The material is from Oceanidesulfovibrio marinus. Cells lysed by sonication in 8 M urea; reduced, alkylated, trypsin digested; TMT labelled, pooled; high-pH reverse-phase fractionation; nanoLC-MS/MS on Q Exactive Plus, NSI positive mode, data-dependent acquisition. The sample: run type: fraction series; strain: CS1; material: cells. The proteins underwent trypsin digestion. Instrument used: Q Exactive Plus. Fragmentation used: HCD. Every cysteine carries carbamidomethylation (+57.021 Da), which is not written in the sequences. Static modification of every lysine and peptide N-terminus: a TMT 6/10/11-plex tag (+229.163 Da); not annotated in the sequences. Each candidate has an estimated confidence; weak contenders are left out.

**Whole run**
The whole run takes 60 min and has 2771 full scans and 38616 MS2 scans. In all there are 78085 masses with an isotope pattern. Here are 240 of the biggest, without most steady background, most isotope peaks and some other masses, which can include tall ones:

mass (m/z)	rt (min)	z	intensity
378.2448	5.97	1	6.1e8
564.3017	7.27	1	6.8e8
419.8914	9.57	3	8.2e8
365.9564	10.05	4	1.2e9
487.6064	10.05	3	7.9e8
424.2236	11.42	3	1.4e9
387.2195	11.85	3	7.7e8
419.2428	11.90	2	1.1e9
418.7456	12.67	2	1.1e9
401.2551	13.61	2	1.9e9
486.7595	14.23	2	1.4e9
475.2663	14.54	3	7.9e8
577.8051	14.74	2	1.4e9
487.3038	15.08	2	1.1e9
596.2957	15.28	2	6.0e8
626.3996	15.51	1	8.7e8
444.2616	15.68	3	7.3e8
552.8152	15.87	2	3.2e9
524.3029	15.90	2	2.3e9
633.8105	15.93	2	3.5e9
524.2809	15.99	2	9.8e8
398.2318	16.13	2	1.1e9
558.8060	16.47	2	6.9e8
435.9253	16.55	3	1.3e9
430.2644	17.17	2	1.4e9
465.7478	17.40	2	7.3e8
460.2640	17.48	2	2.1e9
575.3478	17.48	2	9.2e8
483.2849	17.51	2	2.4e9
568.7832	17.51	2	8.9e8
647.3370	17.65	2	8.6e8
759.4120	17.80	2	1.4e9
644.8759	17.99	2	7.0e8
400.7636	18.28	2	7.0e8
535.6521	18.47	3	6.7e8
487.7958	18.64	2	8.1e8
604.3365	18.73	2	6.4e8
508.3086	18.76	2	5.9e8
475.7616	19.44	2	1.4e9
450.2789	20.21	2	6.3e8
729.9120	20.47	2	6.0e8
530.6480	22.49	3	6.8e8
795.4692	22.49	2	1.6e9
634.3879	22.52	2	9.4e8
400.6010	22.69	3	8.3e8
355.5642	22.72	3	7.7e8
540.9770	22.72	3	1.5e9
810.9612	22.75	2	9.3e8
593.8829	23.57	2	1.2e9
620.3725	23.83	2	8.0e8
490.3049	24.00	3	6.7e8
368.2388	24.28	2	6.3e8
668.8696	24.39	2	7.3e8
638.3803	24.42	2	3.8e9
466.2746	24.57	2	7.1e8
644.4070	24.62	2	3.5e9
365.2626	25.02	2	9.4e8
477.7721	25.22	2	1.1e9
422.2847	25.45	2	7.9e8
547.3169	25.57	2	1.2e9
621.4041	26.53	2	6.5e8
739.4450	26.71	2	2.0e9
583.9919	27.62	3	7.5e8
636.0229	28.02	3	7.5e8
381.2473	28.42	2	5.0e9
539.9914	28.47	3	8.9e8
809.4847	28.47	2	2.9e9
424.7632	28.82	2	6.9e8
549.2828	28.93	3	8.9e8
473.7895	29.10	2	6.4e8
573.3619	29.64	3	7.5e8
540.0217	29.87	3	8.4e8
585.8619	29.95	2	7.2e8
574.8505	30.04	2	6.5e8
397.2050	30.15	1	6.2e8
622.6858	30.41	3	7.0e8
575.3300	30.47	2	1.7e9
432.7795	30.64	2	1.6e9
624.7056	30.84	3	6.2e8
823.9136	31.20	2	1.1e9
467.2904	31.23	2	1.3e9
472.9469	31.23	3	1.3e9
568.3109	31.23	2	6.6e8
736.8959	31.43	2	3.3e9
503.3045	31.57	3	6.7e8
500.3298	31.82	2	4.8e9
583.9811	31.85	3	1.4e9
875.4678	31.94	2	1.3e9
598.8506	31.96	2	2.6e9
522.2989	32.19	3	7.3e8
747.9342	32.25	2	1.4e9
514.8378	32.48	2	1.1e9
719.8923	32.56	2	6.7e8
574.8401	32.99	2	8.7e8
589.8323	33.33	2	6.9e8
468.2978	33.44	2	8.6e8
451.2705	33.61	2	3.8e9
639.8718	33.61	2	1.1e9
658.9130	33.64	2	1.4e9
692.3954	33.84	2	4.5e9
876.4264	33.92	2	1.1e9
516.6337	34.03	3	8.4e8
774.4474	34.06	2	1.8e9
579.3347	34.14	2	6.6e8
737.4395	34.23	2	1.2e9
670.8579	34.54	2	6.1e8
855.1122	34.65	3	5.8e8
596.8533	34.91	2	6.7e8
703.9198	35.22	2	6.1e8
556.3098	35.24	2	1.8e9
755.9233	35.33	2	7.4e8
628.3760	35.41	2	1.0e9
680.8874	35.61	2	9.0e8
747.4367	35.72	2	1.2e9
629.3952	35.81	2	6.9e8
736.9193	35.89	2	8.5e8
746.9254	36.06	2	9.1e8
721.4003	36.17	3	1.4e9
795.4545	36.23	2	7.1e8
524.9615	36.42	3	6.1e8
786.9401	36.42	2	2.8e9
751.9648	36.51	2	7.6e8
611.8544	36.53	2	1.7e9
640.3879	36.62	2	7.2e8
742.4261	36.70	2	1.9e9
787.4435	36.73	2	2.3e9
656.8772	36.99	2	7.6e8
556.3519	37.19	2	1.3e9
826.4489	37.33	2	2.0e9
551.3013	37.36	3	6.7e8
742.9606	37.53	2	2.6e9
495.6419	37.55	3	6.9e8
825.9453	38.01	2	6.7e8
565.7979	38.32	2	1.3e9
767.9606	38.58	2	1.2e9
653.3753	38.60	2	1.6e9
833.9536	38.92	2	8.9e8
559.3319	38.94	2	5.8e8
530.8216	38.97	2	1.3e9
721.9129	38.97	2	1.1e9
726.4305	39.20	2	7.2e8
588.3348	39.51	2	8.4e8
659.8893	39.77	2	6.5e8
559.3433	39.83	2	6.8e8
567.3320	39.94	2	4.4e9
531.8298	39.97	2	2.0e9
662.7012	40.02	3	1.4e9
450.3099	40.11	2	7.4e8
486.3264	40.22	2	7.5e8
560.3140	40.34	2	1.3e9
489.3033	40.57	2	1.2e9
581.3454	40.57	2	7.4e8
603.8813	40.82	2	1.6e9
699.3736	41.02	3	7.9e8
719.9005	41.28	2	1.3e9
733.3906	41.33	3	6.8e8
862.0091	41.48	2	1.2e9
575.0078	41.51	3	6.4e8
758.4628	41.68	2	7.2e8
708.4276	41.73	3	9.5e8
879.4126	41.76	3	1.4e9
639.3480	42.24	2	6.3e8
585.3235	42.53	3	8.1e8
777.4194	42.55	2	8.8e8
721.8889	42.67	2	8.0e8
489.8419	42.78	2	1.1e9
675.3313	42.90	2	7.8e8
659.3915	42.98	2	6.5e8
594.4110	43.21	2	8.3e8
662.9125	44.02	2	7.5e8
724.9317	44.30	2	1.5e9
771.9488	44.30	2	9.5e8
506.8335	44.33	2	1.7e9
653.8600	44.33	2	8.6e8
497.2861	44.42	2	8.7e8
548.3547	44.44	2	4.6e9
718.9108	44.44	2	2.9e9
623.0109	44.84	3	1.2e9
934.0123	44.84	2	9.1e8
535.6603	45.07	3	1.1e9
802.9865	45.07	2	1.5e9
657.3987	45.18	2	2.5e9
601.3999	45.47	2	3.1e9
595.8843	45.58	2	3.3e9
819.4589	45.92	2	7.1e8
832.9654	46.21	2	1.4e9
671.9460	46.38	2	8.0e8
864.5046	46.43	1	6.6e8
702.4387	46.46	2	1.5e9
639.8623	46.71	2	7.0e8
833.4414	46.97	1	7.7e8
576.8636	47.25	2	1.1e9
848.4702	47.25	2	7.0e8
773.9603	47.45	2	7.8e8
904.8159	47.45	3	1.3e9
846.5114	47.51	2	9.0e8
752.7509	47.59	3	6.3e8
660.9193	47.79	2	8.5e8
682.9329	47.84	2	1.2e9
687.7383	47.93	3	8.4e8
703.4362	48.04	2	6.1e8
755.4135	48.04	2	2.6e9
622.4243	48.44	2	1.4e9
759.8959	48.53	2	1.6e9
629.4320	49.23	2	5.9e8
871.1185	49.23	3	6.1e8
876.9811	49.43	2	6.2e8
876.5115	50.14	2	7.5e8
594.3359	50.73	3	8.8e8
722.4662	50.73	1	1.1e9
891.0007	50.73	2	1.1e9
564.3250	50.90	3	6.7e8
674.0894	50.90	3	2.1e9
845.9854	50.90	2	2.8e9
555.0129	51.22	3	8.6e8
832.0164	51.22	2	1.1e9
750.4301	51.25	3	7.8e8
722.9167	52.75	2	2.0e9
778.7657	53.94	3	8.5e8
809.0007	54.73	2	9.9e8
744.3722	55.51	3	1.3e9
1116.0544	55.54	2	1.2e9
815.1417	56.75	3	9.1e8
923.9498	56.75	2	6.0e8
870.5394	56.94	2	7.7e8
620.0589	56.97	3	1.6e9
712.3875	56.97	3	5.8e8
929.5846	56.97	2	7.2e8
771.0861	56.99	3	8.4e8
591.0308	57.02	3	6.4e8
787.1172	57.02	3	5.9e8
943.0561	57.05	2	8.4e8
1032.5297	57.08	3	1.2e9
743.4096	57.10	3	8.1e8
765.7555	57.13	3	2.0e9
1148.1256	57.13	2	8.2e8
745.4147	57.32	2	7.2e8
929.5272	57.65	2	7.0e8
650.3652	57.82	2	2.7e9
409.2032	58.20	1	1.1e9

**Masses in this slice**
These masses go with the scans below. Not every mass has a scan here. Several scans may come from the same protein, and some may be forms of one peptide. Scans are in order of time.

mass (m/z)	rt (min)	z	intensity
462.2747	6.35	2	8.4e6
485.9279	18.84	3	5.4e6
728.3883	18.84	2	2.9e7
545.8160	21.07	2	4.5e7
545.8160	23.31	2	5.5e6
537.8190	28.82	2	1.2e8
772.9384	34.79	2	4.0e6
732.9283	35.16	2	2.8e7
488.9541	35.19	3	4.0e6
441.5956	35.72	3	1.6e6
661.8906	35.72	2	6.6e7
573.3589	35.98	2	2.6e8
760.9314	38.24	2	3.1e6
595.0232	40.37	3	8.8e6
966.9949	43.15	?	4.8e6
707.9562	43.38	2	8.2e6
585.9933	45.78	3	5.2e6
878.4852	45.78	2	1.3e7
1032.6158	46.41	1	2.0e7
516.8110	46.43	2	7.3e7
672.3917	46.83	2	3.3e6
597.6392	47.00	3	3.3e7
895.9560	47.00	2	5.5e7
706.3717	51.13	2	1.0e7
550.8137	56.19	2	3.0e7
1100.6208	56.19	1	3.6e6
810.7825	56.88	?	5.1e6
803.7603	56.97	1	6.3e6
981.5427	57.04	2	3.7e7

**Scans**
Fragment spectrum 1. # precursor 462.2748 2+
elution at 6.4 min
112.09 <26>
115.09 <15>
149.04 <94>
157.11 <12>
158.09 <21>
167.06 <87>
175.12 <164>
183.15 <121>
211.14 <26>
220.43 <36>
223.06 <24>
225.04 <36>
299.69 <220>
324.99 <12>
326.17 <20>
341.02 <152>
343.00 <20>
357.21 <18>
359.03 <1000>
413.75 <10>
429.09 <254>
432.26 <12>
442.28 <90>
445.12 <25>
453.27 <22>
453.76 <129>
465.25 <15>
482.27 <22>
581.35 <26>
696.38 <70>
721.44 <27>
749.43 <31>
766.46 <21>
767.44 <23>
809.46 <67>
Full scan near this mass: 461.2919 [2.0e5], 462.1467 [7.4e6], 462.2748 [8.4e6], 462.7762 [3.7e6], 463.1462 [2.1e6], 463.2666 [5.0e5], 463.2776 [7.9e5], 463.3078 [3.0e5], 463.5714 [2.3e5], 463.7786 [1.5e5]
Interpretation: unknown

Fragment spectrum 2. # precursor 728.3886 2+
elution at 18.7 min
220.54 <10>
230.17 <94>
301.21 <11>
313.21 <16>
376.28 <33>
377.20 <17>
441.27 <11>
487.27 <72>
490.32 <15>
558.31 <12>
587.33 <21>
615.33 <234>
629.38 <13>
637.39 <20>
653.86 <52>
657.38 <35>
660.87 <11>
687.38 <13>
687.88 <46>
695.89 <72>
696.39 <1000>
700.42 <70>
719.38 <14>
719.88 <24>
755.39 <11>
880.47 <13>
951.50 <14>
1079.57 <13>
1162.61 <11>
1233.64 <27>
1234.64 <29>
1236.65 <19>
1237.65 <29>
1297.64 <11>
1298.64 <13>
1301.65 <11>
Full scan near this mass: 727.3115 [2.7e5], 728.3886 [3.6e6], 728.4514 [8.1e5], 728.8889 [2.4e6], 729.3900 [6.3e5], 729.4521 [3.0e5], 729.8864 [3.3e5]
Interpretation: M[+15.9949]QANEFNK (0.90)
Protein: Large ribosomal subunit protein uL29 (rpmC, A0A6P1ZGC1)
What each peak is: {"376.28": "y1", "490.32": "y2", "637.39": "y3", "880.47": "y5", "951.50": "y6", "1079.57": "y7", "377.20": "b1", "441.27": "b2-CH4SO", "755.39": "b5-CH4SO", "696.39": "prec-CH4SO++", "719.38": "prec-H2O++", "719.88": "prec-NH3++", "230.17": "tag ion"}

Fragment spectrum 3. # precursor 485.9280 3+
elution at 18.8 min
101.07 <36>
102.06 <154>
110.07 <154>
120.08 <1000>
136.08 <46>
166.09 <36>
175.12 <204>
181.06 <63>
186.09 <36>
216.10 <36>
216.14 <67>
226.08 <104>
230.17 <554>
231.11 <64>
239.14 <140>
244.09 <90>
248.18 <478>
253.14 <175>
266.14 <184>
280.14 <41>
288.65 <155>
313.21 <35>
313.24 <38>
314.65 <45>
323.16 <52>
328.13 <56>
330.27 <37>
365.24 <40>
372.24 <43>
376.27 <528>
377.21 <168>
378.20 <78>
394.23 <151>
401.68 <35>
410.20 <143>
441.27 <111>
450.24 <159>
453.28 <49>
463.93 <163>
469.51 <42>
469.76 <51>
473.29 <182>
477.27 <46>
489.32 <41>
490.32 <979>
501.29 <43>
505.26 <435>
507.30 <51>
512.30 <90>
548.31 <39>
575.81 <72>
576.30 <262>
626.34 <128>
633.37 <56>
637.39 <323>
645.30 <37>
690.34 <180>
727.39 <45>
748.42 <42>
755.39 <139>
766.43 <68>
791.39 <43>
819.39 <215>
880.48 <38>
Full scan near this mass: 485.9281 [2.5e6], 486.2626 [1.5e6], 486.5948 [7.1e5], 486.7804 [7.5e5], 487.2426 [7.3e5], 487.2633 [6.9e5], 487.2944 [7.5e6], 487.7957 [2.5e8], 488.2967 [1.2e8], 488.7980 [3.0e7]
Same neutral mass as scan 2, in a different charge state and at about the same time. The peaks in common include scan 2's b1, y1, y2, y3 and y5.
Interpretation: M[+15.9949]QANEFNK (0.99)
Protein: Large ribosomal subunit protein uL29 (rpmC, A0A6P1ZGC1)
What each peak is: {"376.27": "y1", "490.32": "y2", "637.39": "y3", "766.43": "y4", "880.48": "y5", "377.21": "b1", "505.26": "b2", "576.30": "b3", "690.34": "b4", "819.39": "b5", "473.29": "y2-NH3", "748.42": "y4-H2O", "441.27": "b2-CH4SO", "512.30": "b3-CH4SO", "626.34": "b4-CH4SO", "755.39": "b5-CH4SO", "477.27": "a2", "548.31": "a3", "791.39": "a5", "186.09": "int AN", "216.10": "int NE-CO", "226.08": "int NE-H2O", "244.09": "int NE", "101.07": "Q immonium", "102.06": "E immonium", "120.08": "F immonium", "230.17": "tag ion"}

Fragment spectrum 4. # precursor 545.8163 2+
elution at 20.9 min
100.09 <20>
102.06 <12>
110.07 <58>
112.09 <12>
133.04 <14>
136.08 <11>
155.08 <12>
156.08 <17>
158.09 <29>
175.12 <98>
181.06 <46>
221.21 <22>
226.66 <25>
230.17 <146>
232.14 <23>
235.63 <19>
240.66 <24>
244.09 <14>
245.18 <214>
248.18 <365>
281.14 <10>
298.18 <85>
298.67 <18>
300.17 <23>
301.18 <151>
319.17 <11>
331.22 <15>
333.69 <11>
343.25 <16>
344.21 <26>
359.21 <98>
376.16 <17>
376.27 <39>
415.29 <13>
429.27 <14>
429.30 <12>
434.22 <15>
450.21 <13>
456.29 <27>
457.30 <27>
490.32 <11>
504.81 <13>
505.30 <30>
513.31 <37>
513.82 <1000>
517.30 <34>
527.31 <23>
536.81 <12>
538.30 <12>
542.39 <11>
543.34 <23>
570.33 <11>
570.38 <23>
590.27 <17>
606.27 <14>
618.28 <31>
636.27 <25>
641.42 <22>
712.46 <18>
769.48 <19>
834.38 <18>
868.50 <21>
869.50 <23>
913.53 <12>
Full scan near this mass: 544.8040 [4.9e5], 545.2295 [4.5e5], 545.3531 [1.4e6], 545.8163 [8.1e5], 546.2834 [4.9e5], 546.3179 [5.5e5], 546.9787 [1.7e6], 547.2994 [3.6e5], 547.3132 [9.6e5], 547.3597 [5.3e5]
Interpretation: NLIAAGM[+15.9949]R (0.90)
Protein: uroporphyrinogen-III C-methyltransferase (cobA, A0ABX6NLR4)
What each peak is: {"175.12": "y1", "450.21": "y4", "344.21": "b1", "457.30": "b2", "570.38": "b3", "641.42": "b4", "712.46": "b5", "769.48": "b6", "158.09": "y1-NH3", "570.33": "y6-CH4SO", "429.30": "a2", "542.39": "a3", "513.82": "prec-CH4SO++", "536.81": "prec-H2O++", "112.09": "R-NH3 immonium", "230.17": "tag ion"}

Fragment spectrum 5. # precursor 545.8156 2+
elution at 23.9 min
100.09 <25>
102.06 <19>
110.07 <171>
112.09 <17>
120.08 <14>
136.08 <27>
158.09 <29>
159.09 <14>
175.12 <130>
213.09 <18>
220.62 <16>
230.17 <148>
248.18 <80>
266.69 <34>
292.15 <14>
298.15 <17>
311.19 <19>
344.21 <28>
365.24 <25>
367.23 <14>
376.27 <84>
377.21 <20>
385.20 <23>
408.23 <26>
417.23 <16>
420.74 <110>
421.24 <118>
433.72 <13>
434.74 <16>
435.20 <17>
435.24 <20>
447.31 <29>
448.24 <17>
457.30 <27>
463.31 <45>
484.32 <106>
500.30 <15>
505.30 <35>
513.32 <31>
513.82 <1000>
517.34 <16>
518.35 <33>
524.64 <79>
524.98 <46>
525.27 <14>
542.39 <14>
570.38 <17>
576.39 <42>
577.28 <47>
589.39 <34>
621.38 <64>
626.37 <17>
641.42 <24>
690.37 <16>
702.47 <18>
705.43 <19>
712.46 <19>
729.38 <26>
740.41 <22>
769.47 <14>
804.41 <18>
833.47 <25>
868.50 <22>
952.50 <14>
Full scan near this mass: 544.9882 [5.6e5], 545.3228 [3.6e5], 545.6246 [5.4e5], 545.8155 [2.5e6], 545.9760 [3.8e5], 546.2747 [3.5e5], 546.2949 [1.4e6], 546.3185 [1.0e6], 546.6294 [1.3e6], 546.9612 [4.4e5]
The same precursor as scan 4, but 3 min later. Recurring here: scan 4's b1, b2, b3, b4, b5, b6 and y1.
Interpretation: NLIAAGM[+15.9949]R (0.90)
Protein: uroporphyrinogen-III C-methyltransferase (cobA, A0ABX6NLR4)
What each peak is: {"175.12": "y1", "344.21": "b1", "457.30": "b2", "570.38": "b3", "641.42": "b4", "712.46": "b5", "769.47": "b6", "158.09": "y1-NH3", "542.39": "a3", "513.82": "prec-CH4SO++", "112.09": "R-NH3 immonium", "230.17": "tag ion"}
Probable co-eluting peptide: AM[+15.9949]ELNPDHPLVR (3+), giving b2 448.24, y4 484.32, b3 577.28, y5 621.38, b4 690.37, b5 804.41, y7 833.47

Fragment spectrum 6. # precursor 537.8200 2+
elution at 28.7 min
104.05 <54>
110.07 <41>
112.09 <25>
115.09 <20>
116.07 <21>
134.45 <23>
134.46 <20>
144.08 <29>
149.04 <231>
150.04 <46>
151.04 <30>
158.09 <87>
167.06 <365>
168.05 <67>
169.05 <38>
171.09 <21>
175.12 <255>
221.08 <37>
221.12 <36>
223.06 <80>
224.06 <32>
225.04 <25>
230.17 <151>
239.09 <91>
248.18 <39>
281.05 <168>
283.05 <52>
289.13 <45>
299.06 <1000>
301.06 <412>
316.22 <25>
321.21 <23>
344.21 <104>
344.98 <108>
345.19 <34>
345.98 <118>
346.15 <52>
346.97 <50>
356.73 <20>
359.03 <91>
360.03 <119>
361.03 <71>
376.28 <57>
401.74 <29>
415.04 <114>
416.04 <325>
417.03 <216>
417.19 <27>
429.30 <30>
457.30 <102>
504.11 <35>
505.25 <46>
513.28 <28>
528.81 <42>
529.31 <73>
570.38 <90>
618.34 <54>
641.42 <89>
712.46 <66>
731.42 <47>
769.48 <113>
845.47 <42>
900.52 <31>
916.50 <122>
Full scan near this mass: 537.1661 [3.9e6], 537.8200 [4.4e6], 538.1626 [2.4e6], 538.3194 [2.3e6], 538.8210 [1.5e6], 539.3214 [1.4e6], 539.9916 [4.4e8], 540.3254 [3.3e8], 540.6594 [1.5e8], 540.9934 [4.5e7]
Relative to scan 5, the neutral mass is about 15.99 Da lighter. The peaks in common include scan 5's b1, b2, b3, b4, b5, b6 and y1.
Interpretation: NLIAAGMR (0.99)
Protein: uroporphyrinogen-III C-methyltransferase (cobA, A0ABX6NLR4)
What each peak is: {"175.12": "y1", "505.25": "y5", "618.34": "y6", "731.42": "y7", "344.21": "b1", "457.30": "b2", "570.38": "b3", "641.42": "b4", "712.46": "b5", "769.48": "b6", "900.52": "b7", "158.09": "y1-NH3", "289.13": "y2-NH3", "346.15": "y3-NH3", "417.19": "y4-NH3", "316.22": "a1", "429.30": "a2", "528.81": "prec-H2O++", "529.31": "prec-NH3++", "104.05": "M immonium", "112.09": "R-NH3 immonium", "230.17": "tag ion"}

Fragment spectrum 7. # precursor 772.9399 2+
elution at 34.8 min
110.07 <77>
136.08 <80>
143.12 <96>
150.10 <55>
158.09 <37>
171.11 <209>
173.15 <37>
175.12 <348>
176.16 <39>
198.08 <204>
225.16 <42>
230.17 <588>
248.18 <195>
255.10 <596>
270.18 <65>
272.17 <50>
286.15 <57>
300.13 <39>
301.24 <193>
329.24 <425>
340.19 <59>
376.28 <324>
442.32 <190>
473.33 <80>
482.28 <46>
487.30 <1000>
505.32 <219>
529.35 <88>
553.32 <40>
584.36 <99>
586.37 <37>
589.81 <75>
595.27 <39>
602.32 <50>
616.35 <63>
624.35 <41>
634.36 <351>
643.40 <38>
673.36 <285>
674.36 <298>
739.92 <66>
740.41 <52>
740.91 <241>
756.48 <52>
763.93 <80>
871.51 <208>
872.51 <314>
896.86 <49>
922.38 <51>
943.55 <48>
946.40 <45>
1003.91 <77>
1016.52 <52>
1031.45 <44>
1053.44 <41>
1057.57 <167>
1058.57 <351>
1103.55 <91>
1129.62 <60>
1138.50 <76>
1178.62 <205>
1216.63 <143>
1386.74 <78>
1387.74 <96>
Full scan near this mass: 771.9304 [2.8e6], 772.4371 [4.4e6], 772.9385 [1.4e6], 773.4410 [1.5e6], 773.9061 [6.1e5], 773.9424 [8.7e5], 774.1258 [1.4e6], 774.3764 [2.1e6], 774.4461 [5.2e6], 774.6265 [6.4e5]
Interpretation: no peptide assigned

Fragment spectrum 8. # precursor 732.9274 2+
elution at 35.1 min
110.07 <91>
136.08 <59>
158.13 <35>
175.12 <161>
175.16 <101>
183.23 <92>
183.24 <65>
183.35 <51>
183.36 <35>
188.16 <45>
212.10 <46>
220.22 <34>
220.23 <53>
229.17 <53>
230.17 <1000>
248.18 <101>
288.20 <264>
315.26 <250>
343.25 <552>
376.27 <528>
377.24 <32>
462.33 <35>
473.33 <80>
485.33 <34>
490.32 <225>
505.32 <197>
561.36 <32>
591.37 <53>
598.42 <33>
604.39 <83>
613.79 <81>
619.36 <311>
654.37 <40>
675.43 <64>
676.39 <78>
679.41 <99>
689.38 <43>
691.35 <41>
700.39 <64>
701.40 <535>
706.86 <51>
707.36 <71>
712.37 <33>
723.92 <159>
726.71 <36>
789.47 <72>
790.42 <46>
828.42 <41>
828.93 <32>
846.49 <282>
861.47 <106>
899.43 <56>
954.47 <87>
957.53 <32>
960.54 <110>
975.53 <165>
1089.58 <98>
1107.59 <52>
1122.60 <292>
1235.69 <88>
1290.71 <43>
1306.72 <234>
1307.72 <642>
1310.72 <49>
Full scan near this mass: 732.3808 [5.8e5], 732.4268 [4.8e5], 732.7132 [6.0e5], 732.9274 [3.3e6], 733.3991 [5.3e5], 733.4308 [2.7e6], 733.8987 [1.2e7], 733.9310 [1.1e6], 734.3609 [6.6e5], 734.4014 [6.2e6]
Interpretation: LFEGGGAVEK (0.99)
Protein: STAS domain-containing protein (DQK91_17855, A0A6P1ZG40)
What each peak is: {"376.27": "y1", "505.32": "y2", "604.39": "y3", "675.43": "y4", "789.47": "y6", "846.49": "y7", "975.53": "y8", "1122.60": "y9", "343.25": "b1", "490.32": "b2", "619.36": "b3", "676.39": "b4", "790.42": "b6", "861.47": "b7", "960.54": "b8", "1089.58": "b9", "315.26": "a1", "462.33": "a2", "591.37": "a3", "723.92": "prec-H2O++", "230.17": "tag ion"}

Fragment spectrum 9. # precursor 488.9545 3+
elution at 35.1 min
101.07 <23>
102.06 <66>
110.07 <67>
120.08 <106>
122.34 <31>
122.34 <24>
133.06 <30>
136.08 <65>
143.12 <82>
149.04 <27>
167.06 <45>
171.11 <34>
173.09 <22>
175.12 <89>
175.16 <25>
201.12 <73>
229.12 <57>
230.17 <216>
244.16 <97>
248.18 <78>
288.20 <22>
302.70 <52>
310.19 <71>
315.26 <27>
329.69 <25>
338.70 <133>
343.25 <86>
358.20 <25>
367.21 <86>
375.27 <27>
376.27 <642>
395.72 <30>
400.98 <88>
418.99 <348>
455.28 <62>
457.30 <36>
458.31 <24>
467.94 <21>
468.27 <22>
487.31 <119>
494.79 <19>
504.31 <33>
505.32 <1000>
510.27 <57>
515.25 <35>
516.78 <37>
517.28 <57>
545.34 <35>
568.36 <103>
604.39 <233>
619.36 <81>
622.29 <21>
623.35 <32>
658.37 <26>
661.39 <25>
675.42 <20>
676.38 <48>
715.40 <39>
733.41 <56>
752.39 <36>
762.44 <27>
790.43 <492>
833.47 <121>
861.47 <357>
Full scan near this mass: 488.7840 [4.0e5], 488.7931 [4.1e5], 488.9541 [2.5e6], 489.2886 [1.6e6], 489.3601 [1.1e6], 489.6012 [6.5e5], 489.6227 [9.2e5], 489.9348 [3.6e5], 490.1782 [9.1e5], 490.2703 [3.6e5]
Same neutral mass as scan 8, at another charge and at about the same time. Shared peaks include that scan's b3, b4, b6, b7, y1, y2, y3 and y4.
Interpretation: LFEGGGAVEK (0.99)
Protein: STAS domain-containing protein (DQK91_17855, A0A6P1ZG40)
What each peak is: {"376.27": "y1", "505.32": "y2", "604.39": "y3", "302.70": "y3++", "675.42": "y4", "343.25": "b1", "619.36": "b3", "676.38": "b4", "733.41": "b5", "790.43": "b6", "861.47": "b7", "487.31": "y2-H2O", "244.16": "y2-H2O++", "658.37": "b4-H2O", "715.40": "b5-H2O", "315.26": "a1", "762.44": "a6", "833.47": "a7", "143.12": "int AV-CO", "171.11": "int AV", "201.12": "int VE-CO", "229.12": "int VE", "102.06": "E immonium", "120.08": "F immonium", "230.17": "tag ion"}

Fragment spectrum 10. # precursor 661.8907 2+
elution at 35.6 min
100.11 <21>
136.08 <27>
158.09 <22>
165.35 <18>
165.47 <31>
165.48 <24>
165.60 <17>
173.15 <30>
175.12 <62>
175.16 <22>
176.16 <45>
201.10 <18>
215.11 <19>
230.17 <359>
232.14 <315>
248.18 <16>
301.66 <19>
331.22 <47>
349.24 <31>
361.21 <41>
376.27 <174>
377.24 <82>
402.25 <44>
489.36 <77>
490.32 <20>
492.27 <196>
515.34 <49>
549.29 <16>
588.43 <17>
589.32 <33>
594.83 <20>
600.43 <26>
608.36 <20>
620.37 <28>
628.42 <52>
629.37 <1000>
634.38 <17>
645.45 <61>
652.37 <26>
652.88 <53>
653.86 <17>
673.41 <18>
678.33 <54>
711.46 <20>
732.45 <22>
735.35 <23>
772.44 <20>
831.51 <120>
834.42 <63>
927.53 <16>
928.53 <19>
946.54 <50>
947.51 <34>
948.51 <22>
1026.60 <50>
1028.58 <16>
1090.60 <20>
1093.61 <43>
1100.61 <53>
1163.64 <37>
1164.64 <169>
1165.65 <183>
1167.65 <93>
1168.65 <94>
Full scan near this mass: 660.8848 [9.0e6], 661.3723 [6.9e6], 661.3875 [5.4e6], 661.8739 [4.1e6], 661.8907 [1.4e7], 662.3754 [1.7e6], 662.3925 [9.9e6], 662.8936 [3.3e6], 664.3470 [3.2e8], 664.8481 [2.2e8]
Interpretation: FDGEGVLK (0.99)
Protein: Serine/threonine protein kinase (E8L03_11375, A0ABX6NFZ8)
What each peak is: {"376.27": "y1", "489.36": "y2", "588.43": "y3", "645.45": "y4", "831.51": "y6", "946.54": "y7", "377.24": "b1", "492.27": "b2", "549.29": "b3", "678.33": "b4", "735.35": "b5", "834.42": "b6", "628.42": "y4-NH3", "928.53": "y7-H2O", "349.24": "a1", "652.88": "prec-H2O++", "230.17": "tag ion"}

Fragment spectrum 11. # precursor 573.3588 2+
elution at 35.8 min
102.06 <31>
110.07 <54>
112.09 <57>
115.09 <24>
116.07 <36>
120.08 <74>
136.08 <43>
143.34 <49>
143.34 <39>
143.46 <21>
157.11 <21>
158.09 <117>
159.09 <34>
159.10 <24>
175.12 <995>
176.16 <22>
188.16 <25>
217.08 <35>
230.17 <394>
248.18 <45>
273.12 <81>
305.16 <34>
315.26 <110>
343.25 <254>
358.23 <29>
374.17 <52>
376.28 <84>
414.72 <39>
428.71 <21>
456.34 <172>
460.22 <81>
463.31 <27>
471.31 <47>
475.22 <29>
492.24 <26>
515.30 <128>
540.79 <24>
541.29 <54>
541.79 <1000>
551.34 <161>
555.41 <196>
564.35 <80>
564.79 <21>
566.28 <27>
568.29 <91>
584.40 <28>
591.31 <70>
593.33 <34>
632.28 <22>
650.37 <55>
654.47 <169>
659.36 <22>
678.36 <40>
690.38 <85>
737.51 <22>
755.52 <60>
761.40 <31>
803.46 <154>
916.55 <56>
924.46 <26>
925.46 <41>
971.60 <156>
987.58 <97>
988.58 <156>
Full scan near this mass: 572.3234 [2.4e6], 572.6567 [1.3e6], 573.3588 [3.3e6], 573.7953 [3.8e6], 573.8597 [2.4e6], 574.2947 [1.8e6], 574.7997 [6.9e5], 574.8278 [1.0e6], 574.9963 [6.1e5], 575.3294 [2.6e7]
Interpretation: LLVVTTDR (0.99)
Protein: Phosphoribosylaminoimidazole-succinocarboxamide synthase (purC, A0ABX6NNK1)
What each peak is: {"175.12": "y1", "492.24": "y4", "591.31": "y5", "690.38": "y6", "803.46": "y7", "343.25": "b1", "456.34": "b2", "555.41": "b3", "654.47": "b4", "755.52": "b5", "971.60": "b7", "157.11": "y1-H2O", "158.09": "y1-NH3", "273.12": "y2-NH3", "374.17": "y3-NH3", "475.22": "y4-NH3", "737.51": "b5-H2O", "315.26": "a1", "564.35": "prec-H2O++", "217.08": "int TD", "112.09": "R-NH3 immonium", "230.17": "tag ion"}

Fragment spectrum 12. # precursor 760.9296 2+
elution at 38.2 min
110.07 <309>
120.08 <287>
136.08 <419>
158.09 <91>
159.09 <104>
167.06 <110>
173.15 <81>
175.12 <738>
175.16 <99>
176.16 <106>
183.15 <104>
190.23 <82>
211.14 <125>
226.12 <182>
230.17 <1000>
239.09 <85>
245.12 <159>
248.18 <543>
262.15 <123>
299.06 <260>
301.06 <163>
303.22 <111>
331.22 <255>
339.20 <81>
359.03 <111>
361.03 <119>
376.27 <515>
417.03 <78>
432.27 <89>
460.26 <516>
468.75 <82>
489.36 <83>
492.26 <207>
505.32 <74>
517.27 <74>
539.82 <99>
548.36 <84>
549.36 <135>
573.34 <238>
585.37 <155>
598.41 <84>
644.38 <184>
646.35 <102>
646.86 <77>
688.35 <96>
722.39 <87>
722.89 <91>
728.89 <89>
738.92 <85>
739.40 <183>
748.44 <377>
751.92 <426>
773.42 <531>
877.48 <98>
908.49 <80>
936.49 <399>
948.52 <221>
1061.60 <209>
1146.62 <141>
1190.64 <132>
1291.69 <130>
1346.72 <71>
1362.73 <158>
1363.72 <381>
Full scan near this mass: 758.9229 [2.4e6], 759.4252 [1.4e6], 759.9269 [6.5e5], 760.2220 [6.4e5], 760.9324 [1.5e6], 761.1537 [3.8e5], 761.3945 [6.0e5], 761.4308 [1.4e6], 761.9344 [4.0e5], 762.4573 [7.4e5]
Interpretation: TEIAEYPLISR (0.99)
Protein: Phosphoribosylaminoimidazole-succinocarboxamide synthase (purC, A0ABX6NNK1)
What each peak is: {"175.12": "y1", "262.15": "y2", "585.37": "y5", "748.44": "y6", "877.48": "y7", "948.52": "y8", "1061.60": "y9", "1190.64": "y10", "331.22": "b1", "460.26": "b2", "573.34": "b3", "644.38": "b4", "773.42": "b5", "936.49": "b6", "1146.62": "b8", "158.09": "y1-NH3", "245.12": "y2-NH3", "303.22": "a1", "432.27": "a2", "908.49": "a6", "751.92": "prec-H2O++", "183.15": "int PL-CO", "211.14": "int PL", "136.08": "Y immonium", "230.17": "tag ion"}

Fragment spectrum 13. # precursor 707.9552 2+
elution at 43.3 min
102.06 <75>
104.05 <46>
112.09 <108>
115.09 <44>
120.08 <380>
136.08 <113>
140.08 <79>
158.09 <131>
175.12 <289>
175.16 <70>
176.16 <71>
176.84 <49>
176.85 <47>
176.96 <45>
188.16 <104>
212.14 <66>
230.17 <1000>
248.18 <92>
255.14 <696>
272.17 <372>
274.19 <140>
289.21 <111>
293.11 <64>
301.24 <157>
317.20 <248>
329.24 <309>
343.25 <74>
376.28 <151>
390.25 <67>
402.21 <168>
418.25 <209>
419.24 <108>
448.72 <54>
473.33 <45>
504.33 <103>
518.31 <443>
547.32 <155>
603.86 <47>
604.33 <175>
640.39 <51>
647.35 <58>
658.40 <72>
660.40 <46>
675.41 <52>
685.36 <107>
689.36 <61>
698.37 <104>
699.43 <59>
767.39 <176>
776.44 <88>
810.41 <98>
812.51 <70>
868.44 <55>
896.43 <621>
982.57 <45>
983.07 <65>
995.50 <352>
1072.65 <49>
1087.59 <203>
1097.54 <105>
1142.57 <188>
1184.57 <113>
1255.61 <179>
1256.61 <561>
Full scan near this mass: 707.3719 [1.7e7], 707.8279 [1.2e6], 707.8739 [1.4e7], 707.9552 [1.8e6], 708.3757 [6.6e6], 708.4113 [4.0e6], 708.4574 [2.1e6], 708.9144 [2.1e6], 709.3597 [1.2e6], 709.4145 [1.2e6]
Interpretation: INELLVQK (0.70); or IEQVLVQK (0.20)
The fragments do not clearly separate these candidates.
Protein: uroporphyrinogen-III C-methyltransferase (cobA, A0ABX6NLR4), if the peptide is right
What each peak is for the first candidate: {"376.28": "y1", "504.33": "y2", "1072.65": "y7", "343.25": "b1", "699.43": "b4", "812.51": "b5", "102.06": "E immonium", "230.17": "tag ion"}

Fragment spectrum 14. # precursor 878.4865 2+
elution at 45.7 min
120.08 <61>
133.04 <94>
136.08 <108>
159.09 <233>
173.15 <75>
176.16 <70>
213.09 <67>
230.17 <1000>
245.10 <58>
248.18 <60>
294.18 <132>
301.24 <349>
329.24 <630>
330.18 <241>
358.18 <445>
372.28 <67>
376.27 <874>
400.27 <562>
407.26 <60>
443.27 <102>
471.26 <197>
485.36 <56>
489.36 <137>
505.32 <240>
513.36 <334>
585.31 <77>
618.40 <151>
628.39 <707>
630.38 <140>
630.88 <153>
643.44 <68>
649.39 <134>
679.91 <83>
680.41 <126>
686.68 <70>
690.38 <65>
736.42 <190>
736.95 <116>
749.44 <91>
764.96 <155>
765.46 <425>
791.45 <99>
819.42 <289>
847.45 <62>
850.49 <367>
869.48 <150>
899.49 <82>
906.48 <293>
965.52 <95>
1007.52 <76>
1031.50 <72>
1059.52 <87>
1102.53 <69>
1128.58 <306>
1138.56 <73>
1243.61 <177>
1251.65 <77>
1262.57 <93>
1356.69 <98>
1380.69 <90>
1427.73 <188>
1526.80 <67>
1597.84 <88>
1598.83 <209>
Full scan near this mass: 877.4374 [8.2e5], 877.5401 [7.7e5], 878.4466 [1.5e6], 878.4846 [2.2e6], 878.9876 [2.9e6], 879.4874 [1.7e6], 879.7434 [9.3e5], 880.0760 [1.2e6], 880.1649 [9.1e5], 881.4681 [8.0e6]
Interpretation: VAIDYDTMLEK (0.99)
Protein: Response regulator (E8L03_15860, A0ABX6NL02)
What each peak is: {"376.27": "y1", "505.32": "y2", "618.40": "y3", "749.44": "y4", "850.49": "y5", "965.52": "y6", "1128.58": "y7", "1243.61": "y8", "1356.69": "y9", "1427.73": "y10", "329.24": "b1", "400.27": "b2", "513.36": "b3", "628.39": "b4", "791.45": "b5", "906.48": "b6", "1007.52": "b7", "1138.56": "b8", "1251.65": "b9", "1380.69": "b10", "301.24": "a1", "372.28": "a2", "485.36": "a3", "869.48": "prec-H2O++", "136.08": "Y immonium", "230.17": "tag ion"}
Probable co-eluting peptide: AFNQEPDACWECYSCIK (3+), giving y2 489.36, y3 649.39, b4 690.38, y4 736.42, b5 819.42, y5 899.49, b7 1031.50, y6 1059.52, b8 1102.53, b9 1262.57

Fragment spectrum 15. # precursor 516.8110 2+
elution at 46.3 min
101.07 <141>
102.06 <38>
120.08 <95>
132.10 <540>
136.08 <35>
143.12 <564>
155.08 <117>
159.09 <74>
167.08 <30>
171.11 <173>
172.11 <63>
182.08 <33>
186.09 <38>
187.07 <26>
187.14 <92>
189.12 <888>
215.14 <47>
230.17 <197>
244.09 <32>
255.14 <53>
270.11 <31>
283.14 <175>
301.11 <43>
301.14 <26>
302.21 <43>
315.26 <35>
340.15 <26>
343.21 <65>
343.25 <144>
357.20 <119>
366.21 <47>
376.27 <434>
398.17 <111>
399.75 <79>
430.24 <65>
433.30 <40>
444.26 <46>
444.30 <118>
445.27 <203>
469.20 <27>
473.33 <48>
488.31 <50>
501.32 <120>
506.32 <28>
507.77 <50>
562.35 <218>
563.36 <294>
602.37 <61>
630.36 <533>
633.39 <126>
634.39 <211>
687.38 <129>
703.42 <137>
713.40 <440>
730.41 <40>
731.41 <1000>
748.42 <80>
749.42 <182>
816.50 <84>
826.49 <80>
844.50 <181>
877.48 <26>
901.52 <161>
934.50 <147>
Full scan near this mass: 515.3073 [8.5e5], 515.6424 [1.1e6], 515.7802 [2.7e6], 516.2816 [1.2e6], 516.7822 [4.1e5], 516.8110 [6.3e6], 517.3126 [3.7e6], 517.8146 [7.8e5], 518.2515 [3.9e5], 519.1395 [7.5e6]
Interpretation: LTGETLGL (0.99)
Protein: Phosphoribosylaminoimidazole-succinocarboxamide synthase (purC, A0ABX6NNK1)
What each peak is: {"132.10": "y1", "189.12": "y2", "302.21": "y3", "343.25": "b1", "444.30": "b2", "501.32": "b3", "630.36": "b4", "731.41": "b5", "844.50": "b6", "901.52": "b7", "171.11": "y2-H2O", "713.40": "b5-H2O", "826.49": "b6-H2O", "315.26": "a1", "473.33": "a3", "602.37": "a4", "703.42": "a5", "816.50": "a6", "187.07": "int GE", "187.14": "int TL-CO", "215.14": "int TL", "102.06": "E immonium", "230.17": "tag ion"}

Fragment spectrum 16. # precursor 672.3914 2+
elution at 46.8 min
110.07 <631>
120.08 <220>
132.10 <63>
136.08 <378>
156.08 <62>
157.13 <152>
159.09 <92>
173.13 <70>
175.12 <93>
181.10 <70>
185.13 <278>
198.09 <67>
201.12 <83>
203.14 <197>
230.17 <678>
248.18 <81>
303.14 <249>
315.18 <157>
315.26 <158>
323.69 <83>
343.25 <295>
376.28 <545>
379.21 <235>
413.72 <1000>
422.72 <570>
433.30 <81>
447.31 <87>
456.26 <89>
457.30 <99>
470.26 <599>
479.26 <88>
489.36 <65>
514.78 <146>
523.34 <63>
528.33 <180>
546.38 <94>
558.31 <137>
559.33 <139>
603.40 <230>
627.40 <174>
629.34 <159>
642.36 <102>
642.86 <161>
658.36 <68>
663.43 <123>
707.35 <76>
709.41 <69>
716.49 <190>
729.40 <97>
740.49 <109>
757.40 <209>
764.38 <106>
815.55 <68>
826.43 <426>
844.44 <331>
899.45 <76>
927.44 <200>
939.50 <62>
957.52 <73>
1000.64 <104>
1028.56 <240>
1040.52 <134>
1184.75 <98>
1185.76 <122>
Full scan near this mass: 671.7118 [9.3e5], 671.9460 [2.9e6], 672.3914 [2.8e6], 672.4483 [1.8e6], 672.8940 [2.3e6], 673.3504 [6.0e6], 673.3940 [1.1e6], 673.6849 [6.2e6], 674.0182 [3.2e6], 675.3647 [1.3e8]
Interpretation: AEQAQSIALAL (0.99)
Protein: Phosphoribosylaminoimidazole-succinocarboxamide synthase (purC, A0ABX6NNK1)
What each peak is: {"132.10": "y1", "203.14": "y2", "558.31": "b3", "629.34": "b4", "757.40": "b5", "844.44": "b6", "957.52": "b7", "1028.56": "b8", "185.13": "y2-H2O", "826.43": "b6-H2O", "939.50": "b7-H2O", "230.17": "tag ion"}

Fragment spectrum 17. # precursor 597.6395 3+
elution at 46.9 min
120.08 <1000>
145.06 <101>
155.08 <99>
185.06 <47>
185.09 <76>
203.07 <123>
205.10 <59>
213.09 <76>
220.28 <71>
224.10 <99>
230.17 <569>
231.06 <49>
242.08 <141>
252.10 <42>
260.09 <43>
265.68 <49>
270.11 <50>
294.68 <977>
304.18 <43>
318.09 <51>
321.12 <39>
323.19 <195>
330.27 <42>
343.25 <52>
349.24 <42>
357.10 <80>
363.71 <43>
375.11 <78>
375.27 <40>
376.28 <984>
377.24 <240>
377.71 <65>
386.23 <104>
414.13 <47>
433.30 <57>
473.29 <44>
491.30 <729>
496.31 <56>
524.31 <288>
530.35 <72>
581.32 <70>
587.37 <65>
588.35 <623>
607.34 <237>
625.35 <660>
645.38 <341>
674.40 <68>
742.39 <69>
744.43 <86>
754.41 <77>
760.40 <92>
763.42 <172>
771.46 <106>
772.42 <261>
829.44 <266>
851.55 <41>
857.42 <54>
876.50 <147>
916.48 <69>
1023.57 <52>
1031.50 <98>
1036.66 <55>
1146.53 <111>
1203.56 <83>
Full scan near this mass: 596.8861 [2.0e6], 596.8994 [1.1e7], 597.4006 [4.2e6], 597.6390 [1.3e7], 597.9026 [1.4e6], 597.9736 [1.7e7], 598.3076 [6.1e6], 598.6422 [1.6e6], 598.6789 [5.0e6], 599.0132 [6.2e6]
Interpretation: FFTFGSDDGPDK (0.99)
Protein: Ferrous iron transporter FeoA-like domain-containing protein (DQK91_19650, A0A6P1ZBR8)
What each peak is: {"376.28": "y1", "491.30": "y2", "588.35": "y3", "294.68": "y3++", "645.38": "y4", "323.19": "y4++", "760.40": "y5", "377.24": "b1", "524.31": "b2", "625.35": "b3", "772.42": "b4", "829.44": "b5", "916.48": "b6", "1031.50": "b7", "1146.53": "b8", "1203.56": "b9", "473.29": "y2-H2O", "742.39": "y5-H2O", "857.42": "y6-H2O", "607.34": "b3-H2O", "754.41": "b4-H2O", "349.24": "a1", "496.31": "a2", "744.43": "a4", "145.06": "int GS", "155.08": "int GP", "185.06": "int SD-H2O", "185.09": "int PD-CO", "203.07": "int SD", "205.10": "int FG", "213.09": "int PD", "231.06": "int DD", "242.08": "int GSD-H2O", "260.09": "int GSD", "270.11": "int DGP", "318.09": "int SDD", "375.11": "int GSDD", "120.08": "F immonium", "230.17": "tag ion"}

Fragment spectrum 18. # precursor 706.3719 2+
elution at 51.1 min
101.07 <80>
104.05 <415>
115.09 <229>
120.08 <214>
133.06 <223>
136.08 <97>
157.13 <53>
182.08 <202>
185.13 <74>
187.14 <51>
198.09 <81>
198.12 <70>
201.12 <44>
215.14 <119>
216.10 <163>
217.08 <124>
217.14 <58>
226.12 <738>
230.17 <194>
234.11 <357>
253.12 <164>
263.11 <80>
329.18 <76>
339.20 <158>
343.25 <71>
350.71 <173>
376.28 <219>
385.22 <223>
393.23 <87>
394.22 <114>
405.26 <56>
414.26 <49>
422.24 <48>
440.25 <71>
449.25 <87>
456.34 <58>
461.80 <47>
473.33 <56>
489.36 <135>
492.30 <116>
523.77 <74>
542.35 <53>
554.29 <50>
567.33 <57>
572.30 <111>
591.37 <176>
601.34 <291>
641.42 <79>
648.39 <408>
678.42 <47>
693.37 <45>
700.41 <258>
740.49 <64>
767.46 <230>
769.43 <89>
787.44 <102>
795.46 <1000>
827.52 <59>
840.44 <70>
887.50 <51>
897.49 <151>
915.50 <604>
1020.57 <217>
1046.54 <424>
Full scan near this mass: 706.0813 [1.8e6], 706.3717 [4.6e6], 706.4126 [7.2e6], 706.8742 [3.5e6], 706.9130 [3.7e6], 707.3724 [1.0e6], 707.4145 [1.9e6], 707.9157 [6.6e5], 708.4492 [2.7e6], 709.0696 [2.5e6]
Interpretation: LEEVSQMIAY (0.99)
Protein: Response regulator (E8L03_15860, A0ABX6NL02)
What each peak is: {"182.08": "y1", "253.12": "y2", "343.25": "b1", "601.34": "b3", "700.41": "b4", "787.44": "b5", "915.50": "b6", "1046.54": "b7", "769.43": "b5-H2O", "897.49": "b6-H2O", "887.50": "a6", "101.07": "Q immonium", "104.05": "M immonium", "136.08": "Y immonium", "230.17": "tag ion"}

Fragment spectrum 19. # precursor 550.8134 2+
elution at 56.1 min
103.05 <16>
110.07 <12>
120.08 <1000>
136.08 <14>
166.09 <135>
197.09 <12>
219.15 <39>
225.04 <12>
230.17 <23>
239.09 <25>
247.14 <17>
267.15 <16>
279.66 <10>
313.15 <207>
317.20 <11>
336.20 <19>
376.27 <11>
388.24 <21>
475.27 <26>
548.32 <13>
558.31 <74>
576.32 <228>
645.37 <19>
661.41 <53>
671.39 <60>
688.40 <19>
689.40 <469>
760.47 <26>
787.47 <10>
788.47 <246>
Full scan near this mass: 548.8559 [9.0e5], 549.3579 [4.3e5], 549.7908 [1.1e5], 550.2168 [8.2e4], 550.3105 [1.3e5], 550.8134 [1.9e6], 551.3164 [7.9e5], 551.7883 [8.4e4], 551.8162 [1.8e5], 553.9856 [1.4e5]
Interpretation: SASTLVFF (0.99)
Protein: uroporphyrinogen-III C-methyltransferase (cobA, A0ABX6NLR4)
What each peak is: {"166.09": "y1", "313.15": "y2", "317.20": "b1", "388.24": "b2", "475.27": "b3", "576.32": "b4", "689.40": "b5", "788.47": "b6", "558.31": "b4-H2O", "671.39": "b5-H2O", "548.32": "a4", "661.41": "a5", "760.47": "a6", "219.15": "int VF-CO", "247.14": "int VF", "120.08": "F immonium", "230.17": "tag ion"}

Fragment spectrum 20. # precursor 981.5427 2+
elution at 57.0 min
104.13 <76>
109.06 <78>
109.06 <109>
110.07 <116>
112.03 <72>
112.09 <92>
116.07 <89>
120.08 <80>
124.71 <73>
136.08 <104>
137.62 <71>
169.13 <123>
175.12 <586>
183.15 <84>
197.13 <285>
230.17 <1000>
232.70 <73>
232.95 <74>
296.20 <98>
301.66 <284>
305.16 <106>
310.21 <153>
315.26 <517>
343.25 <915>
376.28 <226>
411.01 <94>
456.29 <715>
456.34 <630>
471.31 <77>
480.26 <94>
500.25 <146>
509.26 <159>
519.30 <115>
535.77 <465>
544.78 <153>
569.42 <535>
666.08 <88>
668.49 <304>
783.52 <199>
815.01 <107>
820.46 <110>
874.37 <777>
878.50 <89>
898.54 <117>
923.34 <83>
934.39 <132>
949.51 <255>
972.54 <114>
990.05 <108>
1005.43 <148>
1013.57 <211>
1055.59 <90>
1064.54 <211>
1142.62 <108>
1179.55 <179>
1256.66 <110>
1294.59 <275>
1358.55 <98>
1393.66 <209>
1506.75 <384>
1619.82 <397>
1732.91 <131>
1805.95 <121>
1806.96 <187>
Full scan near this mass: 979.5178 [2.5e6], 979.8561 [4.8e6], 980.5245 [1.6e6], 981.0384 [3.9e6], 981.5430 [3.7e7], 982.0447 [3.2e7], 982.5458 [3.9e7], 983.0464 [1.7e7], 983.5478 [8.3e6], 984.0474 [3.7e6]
Interpretation: ILLVDDDENLLASFR (0.99)
Protein: Response regulator (E8L03_15860, A0ABX6NL02)
What each peak is: {"175.12": "y1", "480.26": "y4", "820.46": "y7", "949.51": "y8", "1064.54": "y9", "1294.59": "y11", "1393.66": "y12", "1506.75": "y13", "1619.82": "y14", "343.25": "b1", "456.34": "b2", "569.42": "b3", "668.49": "b4", "783.52": "b5", "898.54": "b6", "1013.57": "b7", "1142.62": "b8", "1256.66": "b9", "305.16": "y2-NH3", "315.26": "a1", "972.54": "prec-H2O++", "112.09": "R-NH3 immonium", "120.08": "F immonium", "230.17": "tag ion"}

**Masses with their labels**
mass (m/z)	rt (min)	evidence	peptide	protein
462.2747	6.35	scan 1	unassigned	-
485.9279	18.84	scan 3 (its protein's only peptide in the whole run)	M[+15.9949]QANEFNK	rpmC (rests on one peptide)
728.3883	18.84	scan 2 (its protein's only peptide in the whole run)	M[+15.9949]QANEFNK	rpmC (rests on one peptide)
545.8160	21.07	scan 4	NLIAAGM[+15.9949]R	cobA
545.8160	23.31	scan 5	NLIAAGM[+15.9949]R	cobA
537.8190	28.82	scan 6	NLIAAGMR	cobA
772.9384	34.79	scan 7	unassigned	-
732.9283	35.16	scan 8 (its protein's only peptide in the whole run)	LFEGGGAVEK	STAS domain-containing protein (A0A6P1ZG40) (rests on one peptide)
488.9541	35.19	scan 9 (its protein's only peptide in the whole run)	LFEGGGAVEK	STAS domain-containing protein (A0A6P1ZG40) (rests on one peptide)
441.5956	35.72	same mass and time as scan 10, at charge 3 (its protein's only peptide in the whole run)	FDGEGVLK	Serine/threonine protein kinase (A0ABX6NFZ8) (rests on one peptide)
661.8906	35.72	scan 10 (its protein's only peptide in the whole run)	FDGEGVLK	Serine/threonine protein kinase (A0ABX6NFZ8) (rests on one peptide)
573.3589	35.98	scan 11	LLVVTTDR	purC
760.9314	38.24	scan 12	TEIAEYPLISR	purC
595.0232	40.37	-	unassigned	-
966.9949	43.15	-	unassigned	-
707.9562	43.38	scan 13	INELLVQK (uncertain)	cobA, if the peptide is right
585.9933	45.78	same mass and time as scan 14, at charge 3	VAIDYDTMLEK	Response regulator (A0ABX6NL02)
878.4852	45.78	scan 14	VAIDYDTMLEK	Response regulator (A0ABX6NL02)
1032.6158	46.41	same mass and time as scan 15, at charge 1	LTGETLGL	purC
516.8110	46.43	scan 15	LTGETLGL	purC
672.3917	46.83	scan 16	AEQAQSIALAL	purC
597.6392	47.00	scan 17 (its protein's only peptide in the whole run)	FFTFGSDDGPDK	Ferrous iron transporter FeoA-like domain-containing protein (A0A6P1ZBR8) (rests on one peptide)
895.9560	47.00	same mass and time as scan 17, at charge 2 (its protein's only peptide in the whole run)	FFTFGSDDGPDK	Ferrous iron transporter FeoA-like domain-containing protein (A0A6P1ZBR8) (rests on one peptide)
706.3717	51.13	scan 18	LEEVSQMIAY	Response regulator (A0ABX6NL02)
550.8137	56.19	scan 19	SASTLVFF	cobA
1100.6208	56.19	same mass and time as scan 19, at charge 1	SASTLVFF	cobA
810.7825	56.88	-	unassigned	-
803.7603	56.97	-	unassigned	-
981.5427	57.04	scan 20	ILLVDDDENLLASFR	Response regulator (A0ABX6NL02)

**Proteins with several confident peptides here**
- Scans 4, 5, 6 and 19: 2 peptides of uroporphyrinogen-III C-methyltransferase (cobA, A0ABX6NLR4). These scans cover residues 162-169 and 181-188 of its 505 residues. Scan 13 may belong here too.
- Scans 11, 12, 15 and 16: 4 peptides of Phosphoribosylaminoimidazole-succinocarboxamide synthase (purC, A0ABX6NNK1). These scans cover residues 7-17, 31-38, 181-191 and 291-298 of its 298 residues.
- Scans 14, 18 and 20: 3 peptides of Response regulator (E8L03_15860, A0ABX6NL02). These scans cover residues 6-20, 234-243 and 272-282 of its 406 residues.